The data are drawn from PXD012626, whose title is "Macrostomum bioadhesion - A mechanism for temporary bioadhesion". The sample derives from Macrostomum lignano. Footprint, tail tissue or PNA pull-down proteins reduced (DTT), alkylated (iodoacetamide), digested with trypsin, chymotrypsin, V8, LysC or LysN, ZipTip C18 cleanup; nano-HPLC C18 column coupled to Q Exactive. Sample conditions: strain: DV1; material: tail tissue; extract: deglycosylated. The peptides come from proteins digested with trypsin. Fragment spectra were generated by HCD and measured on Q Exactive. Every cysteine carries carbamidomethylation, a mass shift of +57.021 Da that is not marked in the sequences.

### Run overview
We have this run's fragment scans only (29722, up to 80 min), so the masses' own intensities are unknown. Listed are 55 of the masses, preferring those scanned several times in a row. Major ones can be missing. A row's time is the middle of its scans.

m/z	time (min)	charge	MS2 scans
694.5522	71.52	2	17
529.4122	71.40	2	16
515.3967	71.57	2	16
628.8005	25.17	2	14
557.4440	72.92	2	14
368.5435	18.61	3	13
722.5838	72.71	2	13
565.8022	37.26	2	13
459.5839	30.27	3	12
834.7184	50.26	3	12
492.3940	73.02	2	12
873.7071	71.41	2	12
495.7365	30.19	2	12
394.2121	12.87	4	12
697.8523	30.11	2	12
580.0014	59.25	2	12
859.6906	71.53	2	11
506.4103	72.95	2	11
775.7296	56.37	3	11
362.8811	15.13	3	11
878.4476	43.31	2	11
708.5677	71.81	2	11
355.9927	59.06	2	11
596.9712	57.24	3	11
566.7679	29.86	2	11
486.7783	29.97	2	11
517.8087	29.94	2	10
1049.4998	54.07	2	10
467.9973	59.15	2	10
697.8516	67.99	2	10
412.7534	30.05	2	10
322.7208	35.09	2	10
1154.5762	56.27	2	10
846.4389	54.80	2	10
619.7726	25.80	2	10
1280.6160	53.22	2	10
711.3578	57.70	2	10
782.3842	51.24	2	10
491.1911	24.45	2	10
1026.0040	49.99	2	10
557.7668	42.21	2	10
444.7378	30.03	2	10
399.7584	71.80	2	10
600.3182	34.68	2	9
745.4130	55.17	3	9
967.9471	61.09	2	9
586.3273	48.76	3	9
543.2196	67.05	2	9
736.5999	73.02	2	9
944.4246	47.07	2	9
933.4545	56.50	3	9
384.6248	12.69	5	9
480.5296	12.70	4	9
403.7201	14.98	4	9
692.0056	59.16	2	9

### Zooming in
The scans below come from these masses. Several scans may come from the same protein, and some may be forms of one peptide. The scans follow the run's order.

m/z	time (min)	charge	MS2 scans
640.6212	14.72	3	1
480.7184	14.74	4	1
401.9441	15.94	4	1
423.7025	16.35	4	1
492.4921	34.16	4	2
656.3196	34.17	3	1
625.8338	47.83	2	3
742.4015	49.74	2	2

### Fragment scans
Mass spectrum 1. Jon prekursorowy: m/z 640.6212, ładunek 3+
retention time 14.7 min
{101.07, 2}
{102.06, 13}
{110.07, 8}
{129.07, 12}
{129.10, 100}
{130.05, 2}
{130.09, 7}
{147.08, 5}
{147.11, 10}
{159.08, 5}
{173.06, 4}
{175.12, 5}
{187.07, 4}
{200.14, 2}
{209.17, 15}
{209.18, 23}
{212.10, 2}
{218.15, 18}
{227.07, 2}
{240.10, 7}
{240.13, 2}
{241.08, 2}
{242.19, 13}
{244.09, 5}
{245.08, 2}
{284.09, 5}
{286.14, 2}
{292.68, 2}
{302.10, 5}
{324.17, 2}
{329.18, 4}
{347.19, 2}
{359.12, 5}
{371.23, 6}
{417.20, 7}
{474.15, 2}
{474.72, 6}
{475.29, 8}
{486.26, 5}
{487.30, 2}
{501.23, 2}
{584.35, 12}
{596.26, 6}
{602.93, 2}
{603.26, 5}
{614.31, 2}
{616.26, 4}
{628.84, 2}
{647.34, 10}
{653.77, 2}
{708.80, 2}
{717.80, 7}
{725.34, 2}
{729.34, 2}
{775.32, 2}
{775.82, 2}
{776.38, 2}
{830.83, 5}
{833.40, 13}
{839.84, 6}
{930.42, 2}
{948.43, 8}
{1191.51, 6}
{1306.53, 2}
Peptide matches:
- LKEDGADGGEDGEGDKEAK (prob. 0.99)
Protein: Sperm-associated antigen 17 (BOX15_Mlig008058g2, A0A267G4V7)
Assigned peaks: 102.06 [imm(E)], 129.10 [y_1-H2O], 130.09 [y_1-NH3], 147.11 [y_1], 200.14 [y_2-H2O], 218.15 [y_2], 242.19 [b_2], 244.09 [int(DGA)], 284.09 [int(EDG-H2O)], 302.10 [int(EDG)], 324.17 [y_6^2], 329.18 [y_3-H2O], 347.19 [y_3], 359.12 [int(DGAD)], 371.23 [b_3], 417.20 [y_8^2], 474.72 [y_9^2], 475.29 [y_4], 486.26 [b_4], 596.26 [y_12^2], 602.93 [y_18^3], 603.26 [y_18^3+i], 614.31 [b_6], 647.34 [y_6], 653.77 [y_13^2], 708.80 [y_15-H2O^2], 717.80 [y_15^2], 729.34 [b_7], 775.32 [y_16^2], 775.82 [y_16^2+i], 776.38 [y_7], 830.83 [y_17-H2O^2], 833.40 [y_8], 839.84 [y_17^2], 930.42 [y_9-H2O], 948.43 [y_9], 1191.51 [y_12], 1306.53 [y_13]

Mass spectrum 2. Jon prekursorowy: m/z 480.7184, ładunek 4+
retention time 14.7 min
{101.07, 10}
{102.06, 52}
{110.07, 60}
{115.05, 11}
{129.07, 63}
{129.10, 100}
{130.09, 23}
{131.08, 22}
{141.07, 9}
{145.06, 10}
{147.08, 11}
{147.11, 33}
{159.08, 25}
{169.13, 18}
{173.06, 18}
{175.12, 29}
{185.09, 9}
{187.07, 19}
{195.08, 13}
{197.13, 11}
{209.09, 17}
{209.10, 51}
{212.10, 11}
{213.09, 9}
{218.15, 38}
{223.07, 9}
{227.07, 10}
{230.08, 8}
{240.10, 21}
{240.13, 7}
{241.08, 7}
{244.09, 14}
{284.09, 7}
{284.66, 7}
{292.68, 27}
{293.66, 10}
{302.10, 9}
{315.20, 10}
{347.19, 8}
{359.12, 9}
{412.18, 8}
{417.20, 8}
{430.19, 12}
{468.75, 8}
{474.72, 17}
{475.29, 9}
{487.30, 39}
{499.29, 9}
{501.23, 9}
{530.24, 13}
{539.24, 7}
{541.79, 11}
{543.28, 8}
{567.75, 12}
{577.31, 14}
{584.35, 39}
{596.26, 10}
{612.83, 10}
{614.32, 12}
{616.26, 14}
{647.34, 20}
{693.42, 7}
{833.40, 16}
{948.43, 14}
The same neutral mass as scan 1, in a different charge state and at about the same time. Recurring here: that scan's y_3, y_4, y_6, y_8, y_8^2, y_9, y_9^2 and y_12^2.
Peptide matches:
- LKEDGADGGEDGEGDKEAK (prob. 0.99)
Protein: Sperm-associated antigen 17 (BOX15_Mlig008058g2, A0A267G4V7)
Assigned peaks: 102.06 [imm(E)], 129.10 [y_1-H2O], 130.09 [y_1-NH3], 147.11 [y_1], 218.15 [y_2], 230.08 [int(DGG)], 244.09 [int(DGA)], 284.09 [int(EDG-H2O)], 302.10 [int(EDG)], 347.19 [y_3], 359.12 [int(DGAD)], 417.20 [y_8^2], 430.19 [int(KEDG)], 474.72 [y_9^2], 475.29 [y_4], 530.24 [y_10-H2O^2], 539.24 [y_10^2], 543.28 [b_5], 567.75 [y_11^2], 596.26 [y_12^2], 614.32 [b_6], 647.34 [y_6], 833.40 [y_8], 948.43 [y_9]

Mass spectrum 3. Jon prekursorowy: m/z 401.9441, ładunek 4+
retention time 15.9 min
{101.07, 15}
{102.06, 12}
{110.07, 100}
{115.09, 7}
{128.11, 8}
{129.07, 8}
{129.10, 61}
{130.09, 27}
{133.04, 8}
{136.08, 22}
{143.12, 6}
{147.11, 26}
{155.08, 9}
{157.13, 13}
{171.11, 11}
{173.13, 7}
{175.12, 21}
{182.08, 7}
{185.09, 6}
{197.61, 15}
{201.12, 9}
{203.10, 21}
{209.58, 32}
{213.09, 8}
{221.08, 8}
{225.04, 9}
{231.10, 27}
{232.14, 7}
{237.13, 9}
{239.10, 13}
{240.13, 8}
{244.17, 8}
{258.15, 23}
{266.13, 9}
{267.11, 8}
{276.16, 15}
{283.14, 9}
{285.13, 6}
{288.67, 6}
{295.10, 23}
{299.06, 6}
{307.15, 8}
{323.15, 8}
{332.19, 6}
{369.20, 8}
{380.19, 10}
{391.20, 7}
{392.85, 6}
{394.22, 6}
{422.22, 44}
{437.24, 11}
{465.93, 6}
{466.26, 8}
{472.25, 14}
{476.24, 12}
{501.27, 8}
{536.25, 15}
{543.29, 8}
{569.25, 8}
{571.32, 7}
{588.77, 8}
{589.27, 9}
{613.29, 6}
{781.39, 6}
Peptide matches:
- VTEVHEEPAHAEEK (prob. 0.99)
Protein: ANK_REP_REGION domain-containing protein (A0A1I8JG15)
Assigned peaks: 102.06 [imm(E)], 110.07 [imm(H)], 129.10 [y_1-H2O], 130.09 [y_1-NH3], 147.11 [y_1], 173.13 [a_2], 201.12 [b_2], 203.10 [y_3^2], 258.15 [y_2-H2O], 276.16 [y_2], 307.15 [y_5^2], 391.20 [y_7^2], 392.85 [y_10^3], 476.24 [y_4], 588.77 [y_10^2], 589.27 [y_10^2+i], 613.29 [y_5], 781.39 [y_7]

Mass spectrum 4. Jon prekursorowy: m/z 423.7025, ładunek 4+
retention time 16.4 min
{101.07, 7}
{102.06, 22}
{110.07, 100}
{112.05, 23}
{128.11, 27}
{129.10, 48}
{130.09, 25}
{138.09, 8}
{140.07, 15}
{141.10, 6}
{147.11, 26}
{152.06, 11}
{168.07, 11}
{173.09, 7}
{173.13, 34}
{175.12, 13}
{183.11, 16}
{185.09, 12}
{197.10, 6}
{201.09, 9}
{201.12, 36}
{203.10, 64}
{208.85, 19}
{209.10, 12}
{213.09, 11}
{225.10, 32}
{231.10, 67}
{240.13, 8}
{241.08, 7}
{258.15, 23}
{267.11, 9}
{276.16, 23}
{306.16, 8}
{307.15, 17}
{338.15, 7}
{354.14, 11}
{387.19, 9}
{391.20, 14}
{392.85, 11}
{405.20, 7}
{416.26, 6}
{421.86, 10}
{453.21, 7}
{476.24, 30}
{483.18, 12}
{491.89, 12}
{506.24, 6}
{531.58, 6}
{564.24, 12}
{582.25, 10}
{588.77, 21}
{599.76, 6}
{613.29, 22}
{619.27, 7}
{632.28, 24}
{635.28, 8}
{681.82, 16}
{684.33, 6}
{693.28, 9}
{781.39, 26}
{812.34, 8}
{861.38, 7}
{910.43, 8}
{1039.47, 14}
Peptide matches:
- VTEVSHEEPAHAEEK (prob. 0.99)
Protein: ANK_REP_REGION domain-containing protein (A0A1I8JG15)
Assigned peaks: 102.06 [imm(E)], 110.07 [imm(H)], 129.10 [y_1-H2O], 130.09 [y_1-NH3], 147.11 [y_1], 173.09 [int(AE-CO)], 173.13 [a_2], 183.11 [b_2-H2O], 197.10 [int(SH-CO)], 201.09 [int(AE)], 201.12 [b_2], 203.10 [y_3^2], 209.10 [int(AH)], 213.09 [int(TE-H2O)], 225.10 [int(SH)], 231.10 [int(TE)], 258.15 [y_2-H2O], 267.11 [int(HE)], 276.16 [y_2], 306.16 [int(PAH)], 307.15 [y_5^2], 338.15 [int(HAE)], 354.14 [int(SHE)], 387.19 [y_3-H2O], 391.20 [y_7^2], 392.85 [y_10^3], 405.20 [y_3], 421.86 [y_11^3], 453.21 [int(EVSH)], 476.24 [y_4], 483.18 [int(SHEE)], 506.24 [int(PAHAE)], 531.58 [y_14^3], 588.77 [y_10^2], 613.29 [y_5], 632.28 [y_11^2], 635.28 [int(PAHAEE)], 681.82 [y_12^2], 684.33 [y_6], 781.39 [y_7], 910.43 [y_8], 1039.47 [y_9]

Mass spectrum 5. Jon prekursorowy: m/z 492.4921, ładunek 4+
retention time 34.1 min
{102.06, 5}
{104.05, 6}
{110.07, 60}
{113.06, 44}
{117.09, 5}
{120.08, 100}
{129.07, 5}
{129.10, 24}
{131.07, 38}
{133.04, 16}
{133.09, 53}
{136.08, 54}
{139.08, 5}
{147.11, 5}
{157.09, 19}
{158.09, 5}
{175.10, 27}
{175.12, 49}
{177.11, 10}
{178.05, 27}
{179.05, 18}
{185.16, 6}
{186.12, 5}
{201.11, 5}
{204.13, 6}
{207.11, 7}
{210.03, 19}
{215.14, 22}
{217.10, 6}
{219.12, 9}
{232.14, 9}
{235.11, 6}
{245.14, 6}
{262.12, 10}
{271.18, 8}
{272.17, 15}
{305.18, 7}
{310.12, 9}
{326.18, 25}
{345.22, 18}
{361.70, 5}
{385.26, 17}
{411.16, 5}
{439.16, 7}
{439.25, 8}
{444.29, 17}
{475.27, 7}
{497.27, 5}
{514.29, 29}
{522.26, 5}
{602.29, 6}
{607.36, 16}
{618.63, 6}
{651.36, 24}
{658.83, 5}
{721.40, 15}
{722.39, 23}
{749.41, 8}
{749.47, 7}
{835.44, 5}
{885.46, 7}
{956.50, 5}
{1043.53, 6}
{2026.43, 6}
Peptide matches:
- IEGDHVICSAYAHELPR (prob. 0.99)
Protein: Large ribosomal subunit protein uL18 (A0A1I8HZ64)
Assigned peaks: 102.06 [imm(E)], 110.07 [imm(H)], 133.04 [imm(C(cam))], 136.08 [imm(Y)], 158.09 [y_1-NH3], 175.12 [y_1], 215.14 [a_2], 272.17 [y_2], 310.12 [int(GDH)], 326.18 [y_5^2], 361.70 [y_6^2], 385.26 [y_3], 439.16 [int(EGDH)], 497.27 [y_4-NH3], 514.29 [y_4], 522.26 [y_9^2], 602.29 [y_10^2], 618.63 [y_16^3], 651.36 [y_5], 658.83 [y_11^2], 722.39 [y_6], 885.46 [y_7], 956.50 [y_8], 1043.53 [y_9]

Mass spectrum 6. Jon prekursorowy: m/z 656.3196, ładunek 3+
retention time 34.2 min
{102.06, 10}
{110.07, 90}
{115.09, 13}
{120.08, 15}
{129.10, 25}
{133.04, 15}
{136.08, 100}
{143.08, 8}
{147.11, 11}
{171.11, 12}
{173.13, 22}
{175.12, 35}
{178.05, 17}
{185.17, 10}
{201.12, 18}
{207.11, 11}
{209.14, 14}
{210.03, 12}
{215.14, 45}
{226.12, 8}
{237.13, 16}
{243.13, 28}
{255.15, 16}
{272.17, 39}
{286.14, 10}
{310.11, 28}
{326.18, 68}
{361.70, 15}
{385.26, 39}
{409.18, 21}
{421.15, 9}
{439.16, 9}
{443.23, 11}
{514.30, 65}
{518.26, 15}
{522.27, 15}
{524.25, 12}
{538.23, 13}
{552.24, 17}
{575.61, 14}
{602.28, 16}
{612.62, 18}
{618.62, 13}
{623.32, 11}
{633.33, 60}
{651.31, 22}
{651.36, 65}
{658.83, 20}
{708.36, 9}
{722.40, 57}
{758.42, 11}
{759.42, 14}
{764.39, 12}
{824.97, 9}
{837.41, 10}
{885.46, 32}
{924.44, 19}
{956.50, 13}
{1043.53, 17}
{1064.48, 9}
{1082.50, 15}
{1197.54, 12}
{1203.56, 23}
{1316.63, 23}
The same neutral mass as scan 5, at another charge and at about the same time. Recurring here: scan 5's y_6^2, y_7, y_8, y_9, y_9^2, y_10^2, y_11^2 and y_16^3.
Peptide matches:
- IEGDHVICSAYAHELPR (prob. 0.99)
Protein: Large ribosomal subunit protein uL18 (A0A1I8HZ64)
Assigned peaks: 102.06 [imm(E)], 110.07 [imm(H)], 133.04 [imm(C(cam))], 136.08 [imm(Y)], 175.12 [y_1], 209.14 [int(HV-CO)], 215.14 [a_2], 237.13 [int(HV)], 243.13 [b_2], 255.15 [y_2-NH3], 272.17 [y_2], 310.11 [int(GDH)], 326.18 [y_5^2], 361.70 [y_6^2], 385.26 [y_3], 409.18 [int(GDHV)], 439.16 [int(EGDH)], 443.23 [y_7^2], 514.30 [y_4], 522.27 [y_9^2], 524.25 [a_5], 552.24 [b_5], 575.61 [y_15^3], 602.28 [y_10^2], 618.62 [y_16^3], 623.32 [a_6], 651.31 [b_6], 651.36 [y_5], 658.83 [y_11^2], 708.36 [y_12^2], 722.40 [y_6], 764.39 [b_7], 885.46 [y_7], 956.50 [y_8], 1043.53 [y_9], 1064.48 [b_10-H2O], 1082.50 [b_10], 1203.56 [y_10], 1316.63 [y_11]

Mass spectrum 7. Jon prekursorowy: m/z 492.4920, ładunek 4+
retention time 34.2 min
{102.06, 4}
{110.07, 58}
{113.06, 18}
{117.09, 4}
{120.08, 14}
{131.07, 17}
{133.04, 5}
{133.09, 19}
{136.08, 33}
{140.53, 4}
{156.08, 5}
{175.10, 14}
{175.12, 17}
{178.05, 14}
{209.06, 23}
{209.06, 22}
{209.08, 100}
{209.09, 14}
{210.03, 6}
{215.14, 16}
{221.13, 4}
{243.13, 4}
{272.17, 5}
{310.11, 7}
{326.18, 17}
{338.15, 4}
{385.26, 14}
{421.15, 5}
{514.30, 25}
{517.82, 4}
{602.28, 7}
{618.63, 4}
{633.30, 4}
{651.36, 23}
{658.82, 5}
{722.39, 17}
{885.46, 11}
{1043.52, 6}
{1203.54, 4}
The same precursor as scan 5 and at about the same time. The peaks in common include scan 5's y_5, y_5^2, y_6, y_7, y_9, y_10^2, y_11^2 and y_16^3.
Peptide matches:
- IEGDHVICSAYAHELPR (prob. 0.99)
Protein: Large ribosomal subunit protein uL18 (A0A1I8HZ64)
Assigned peaks: 102.06 [imm(E)], 110.07 [imm(H)], 133.04 [imm(C(cam))], 136.08 [imm(Y)], 175.12 [y_1], 215.14 [a_2], 243.13 [b_2], 272.17 [y_2], 310.11 [int(GDH)], 326.18 [y_5^2], 338.15 [int(AHE)], 385.26 [y_3], 514.30 [y_4], 602.28 [y_10^2], 618.63 [y_16^3], 633.30 [b_6-H2O], 651.36 [y_5], 658.82 [y_11^2], 722.39 [y_6], 885.46 [y_7], 1043.52 [y_9], 1203.54 [y_10]

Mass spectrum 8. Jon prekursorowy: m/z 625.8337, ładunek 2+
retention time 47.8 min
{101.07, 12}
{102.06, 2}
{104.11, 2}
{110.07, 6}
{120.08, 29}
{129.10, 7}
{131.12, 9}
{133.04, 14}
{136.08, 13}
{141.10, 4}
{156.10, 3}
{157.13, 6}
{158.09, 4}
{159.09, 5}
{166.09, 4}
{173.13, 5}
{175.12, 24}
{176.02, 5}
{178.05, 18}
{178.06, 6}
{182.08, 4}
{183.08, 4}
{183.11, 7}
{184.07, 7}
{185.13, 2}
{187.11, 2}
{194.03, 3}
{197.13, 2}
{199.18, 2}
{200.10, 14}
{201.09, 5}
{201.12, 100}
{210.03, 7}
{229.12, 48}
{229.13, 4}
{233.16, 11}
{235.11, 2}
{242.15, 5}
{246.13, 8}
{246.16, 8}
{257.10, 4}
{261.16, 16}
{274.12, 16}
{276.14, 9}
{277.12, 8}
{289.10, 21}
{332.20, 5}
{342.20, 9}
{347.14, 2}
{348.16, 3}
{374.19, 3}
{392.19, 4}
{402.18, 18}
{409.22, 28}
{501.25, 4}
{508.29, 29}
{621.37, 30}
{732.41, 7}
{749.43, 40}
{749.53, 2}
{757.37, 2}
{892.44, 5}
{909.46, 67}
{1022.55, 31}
Peptide matches:
- DIICQIVYAR (prob. 0.99)
Protein: Large ribosomal subunit protein uL18 (A0A1I8HZ64)
Assigned peaks: 101.07 [imm(Q)], 133.04 [imm(C(cam))], 136.08 [imm(Y)], 158.09 [y_1-NH3], 175.12 [y_1], 201.12 [a_2], 229.12 [b_2], 229.13 [y_2-NH3], 235.11 [int(YA)], 242.15 [int(QI)], 246.13 [int(IC-CO)], 246.16 [y_2], 274.12 [int(IC)], 289.10 [int(CQ)], 342.20 [b_3], 392.19 [y_3-NH3], 402.18 [int(ICQ)], 409.22 [y_3], 501.25 [int(CQIV)], 508.29 [y_4], 621.37 [y_5], 732.41 [y_6-NH3], 749.43 [y_6], 892.44 [y_7-NH3], 909.46 [y_7], 1022.55 [y_8]

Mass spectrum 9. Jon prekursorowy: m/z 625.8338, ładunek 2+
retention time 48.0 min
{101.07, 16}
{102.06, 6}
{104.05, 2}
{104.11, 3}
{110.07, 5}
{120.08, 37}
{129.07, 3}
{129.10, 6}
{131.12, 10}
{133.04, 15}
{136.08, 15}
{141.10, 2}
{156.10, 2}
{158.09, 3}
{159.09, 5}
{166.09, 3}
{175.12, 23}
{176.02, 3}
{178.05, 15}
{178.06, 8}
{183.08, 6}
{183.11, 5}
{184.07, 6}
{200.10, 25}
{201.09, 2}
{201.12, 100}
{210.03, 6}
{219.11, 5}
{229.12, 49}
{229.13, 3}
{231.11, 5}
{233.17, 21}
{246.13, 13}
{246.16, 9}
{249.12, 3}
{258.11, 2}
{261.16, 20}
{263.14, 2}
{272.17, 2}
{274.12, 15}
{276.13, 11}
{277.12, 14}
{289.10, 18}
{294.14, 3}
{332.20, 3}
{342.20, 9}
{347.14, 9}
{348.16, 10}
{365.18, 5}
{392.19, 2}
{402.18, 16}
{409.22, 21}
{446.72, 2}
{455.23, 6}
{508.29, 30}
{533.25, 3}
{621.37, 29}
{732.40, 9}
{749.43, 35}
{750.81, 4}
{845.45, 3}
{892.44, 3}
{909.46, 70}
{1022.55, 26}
Same precursor as scan 8 and at about the same time. The peaks in common include scan 8's y_1, y_2, y_3, y_4, y_5, y_6, y_7 and y_8.
Peptide matches:
- DIICQIVYAR (prob. 0.99)
Protein: Large ribosomal subunit protein uL18 (A0A1I8HZ64)
Assigned peaks: 101.07 [imm(Q)], 133.04 [imm(C(cam))], 136.08 [imm(Y)], 158.09 [y_1-NH3], 175.12 [y_1], 201.12 [a_2], 229.12 [b_2], 229.13 [y_2-NH3], 246.13 [int(IC-CO)], 246.16 [y_2], 263.14 [int(VY)], 274.12 [int(IC)], 289.10 [int(CQ)], 342.20 [b_3], 392.19 [y_3-NH3], 402.18 [int(ICQ)], 409.22 [y_3], 446.72 [y_7-NH3^2], 455.23 [y_7^2], 508.29 [y_4], 621.37 [y_5], 732.40 [y_6-NH3], 749.43 [y_6], 892.44 [y_7-NH3], 909.46 [y_7], 1022.55 [y_8]

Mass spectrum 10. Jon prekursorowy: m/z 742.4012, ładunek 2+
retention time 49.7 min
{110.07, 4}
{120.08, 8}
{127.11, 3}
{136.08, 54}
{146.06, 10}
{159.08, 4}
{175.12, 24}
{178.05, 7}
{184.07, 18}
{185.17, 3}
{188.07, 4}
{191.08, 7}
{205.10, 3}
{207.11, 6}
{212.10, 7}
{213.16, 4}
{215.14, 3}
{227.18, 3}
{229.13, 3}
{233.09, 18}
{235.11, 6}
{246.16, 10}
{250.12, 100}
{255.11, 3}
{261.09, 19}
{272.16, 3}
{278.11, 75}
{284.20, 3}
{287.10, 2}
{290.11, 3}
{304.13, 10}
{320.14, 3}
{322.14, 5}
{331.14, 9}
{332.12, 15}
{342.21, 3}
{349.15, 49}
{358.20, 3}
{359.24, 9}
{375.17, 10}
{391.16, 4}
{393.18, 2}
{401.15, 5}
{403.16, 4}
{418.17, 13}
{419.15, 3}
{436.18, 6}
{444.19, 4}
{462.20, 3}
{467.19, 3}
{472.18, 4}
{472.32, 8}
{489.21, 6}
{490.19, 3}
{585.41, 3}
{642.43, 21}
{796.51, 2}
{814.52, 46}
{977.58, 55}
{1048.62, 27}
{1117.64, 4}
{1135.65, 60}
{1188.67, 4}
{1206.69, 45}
Peptide matches:
- NYASAYATGLLLAR (prob. 0.99)
Protein: Large ribosomal subunit protein uL18 (A0A1I8HZ64)
Assigned peaks: 136.08 [imm(Y)], 159.08 [int(AS)], 175.12 [y_1], 207.11 [int(YA-CO)], 227.18 [int(LL)], 229.13 [y_2-NH3], 235.11 [int(YA)], 246.16 [y_2], 250.12 [a_2], 261.09 [b_2-NH3], 272.16 [int(TGL)], 278.11 [b_2], 284.20 [int(GLL)], 304.13 [int(YAS-H2O)], 322.14 [int(YAS)], 331.14 [b_3-H2O], 332.12 [b_3-NH3], 342.21 [y_3-NH3], 349.15 [b_3], 359.24 [y_3], 393.18 [int(YASA)], 418.17 [b_4-H2O], 419.15 [b_4-NH3], 436.18 [b_4], 472.32 [y_4], 489.21 [b_5-H2O], 490.19 [b_5-NH3], 585.41 [y_5], 642.43 [y_6], 796.51 [y_8-H2O], 814.52 [y_8], 977.58 [y_9], 1048.62 [y_10], 1117.64 [y_11-H2O], 1135.65 [y_11], 1188.67 [y_12-H2O], 1206.69 [y_12]

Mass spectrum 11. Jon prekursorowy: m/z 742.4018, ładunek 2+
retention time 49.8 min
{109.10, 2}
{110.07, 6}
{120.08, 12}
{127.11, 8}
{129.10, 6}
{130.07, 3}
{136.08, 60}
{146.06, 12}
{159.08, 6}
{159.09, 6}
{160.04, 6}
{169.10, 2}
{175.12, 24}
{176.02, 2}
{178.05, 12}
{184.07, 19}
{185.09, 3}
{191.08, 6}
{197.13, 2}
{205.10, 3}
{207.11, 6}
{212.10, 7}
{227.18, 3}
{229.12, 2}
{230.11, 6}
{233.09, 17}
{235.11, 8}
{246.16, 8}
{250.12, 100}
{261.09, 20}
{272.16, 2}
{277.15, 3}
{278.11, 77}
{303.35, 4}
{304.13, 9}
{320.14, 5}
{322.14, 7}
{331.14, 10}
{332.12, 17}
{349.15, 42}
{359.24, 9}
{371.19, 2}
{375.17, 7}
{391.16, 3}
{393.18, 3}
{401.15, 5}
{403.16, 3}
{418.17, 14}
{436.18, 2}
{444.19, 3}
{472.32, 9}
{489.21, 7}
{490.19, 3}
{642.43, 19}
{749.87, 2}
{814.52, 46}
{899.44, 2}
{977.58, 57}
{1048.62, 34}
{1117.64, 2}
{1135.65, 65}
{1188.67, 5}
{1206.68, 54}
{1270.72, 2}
Same precursor as scan 10 and at about the same time. Shared peaks include that scan's y_3, y_4, y_6, y_8, y_9, y_10, y_11 and y_12.
Peptide matches:
- NYASAYATGLLLAR (prob. 0.99)
Protein: Large ribosomal subunit protein uL18 (A0A1I8HZ64)
Assigned peaks: 136.08 [imm(Y)], 159.08 [int(AS)], 175.12 [y_1], 207.11 [int(YA-CO)], 212.10 [int(ASA-H2O)], 227.18 [int(LL)], 230.11 [int(ASA)], 235.11 [int(YA)], 246.16 [y_2], 250.12 [a_2], 261.09 [b_2-NH3], 272.16 [int(TGL)], 278.11 [b_2], 304.13 [int(YAS-H2O)], 322.14 [int(YAS)], 331.14 [b_3-H2O], 332.12 [b_3-NH3], 349.15 [b_3], 359.24 [y_3], 393.18 [int(YASA)], 418.17 [b_4-H2O], 436.18 [b_4], 472.32 [y_4], 489.21 [b_5-H2O], 490.19 [b_5-NH3], 642.43 [y_6], 814.52 [y_8], 977.58 [y_9], 1048.62 [y_10], 1117.64 [y_11-H2O], 1135.65 [y_11], 1188.67 [y_12-H2O], 1206.68 [y_12]

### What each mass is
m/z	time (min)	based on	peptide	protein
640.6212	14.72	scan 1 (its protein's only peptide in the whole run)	LKEDGADGGEDGEGDKEAK	Sperm-associated antigen 17 (A0A267G4V7) (rests on one peptide)
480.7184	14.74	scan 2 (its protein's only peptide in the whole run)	LKEDGADGGEDGEGDKEAK	Sperm-associated antigen 17 (A0A267G4V7) (rests on one peptide)
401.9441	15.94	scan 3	VTEVHEEPAHAEEK	ANK_REP_REGION domain-containing protein (A0A1I8JG15)
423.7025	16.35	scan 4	VTEVSHEEPAHAEEK	ANK_REP_REGION domain-containing protein (A0A1I8JG15)
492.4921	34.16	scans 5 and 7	IEGDHVICSAYAHELPR	Large ribosomal subunit protein uL18 (A0A1I8HZ64)
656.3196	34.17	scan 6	IEGDHVICSAYAHELPR	Large ribosomal subunit protein uL18 (A0A1I8HZ64)
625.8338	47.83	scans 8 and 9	DIICQIVYAR	Large ribosomal subunit protein uL18 (A0A1I8HZ64)
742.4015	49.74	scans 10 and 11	NYASAYATGLLLAR	Large ribosomal subunit protein uL18 (A0A1I8HZ64)

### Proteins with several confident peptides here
- Scans 3 and 4: 2 peptides of ANK_REP_REGION domain-containing protein (A0A1I8JG15). These scans cover residues 2195-2209 and 2324-2337 of its 4541 residues.
- Scans 5, 6, 7, 8, 9, 10 and 11: 3 peptides of Large ribosomal subunit protein uL18 (A0A1I8HZ64). These scans cover residues 59-85 and 94-107 of its 311 residues.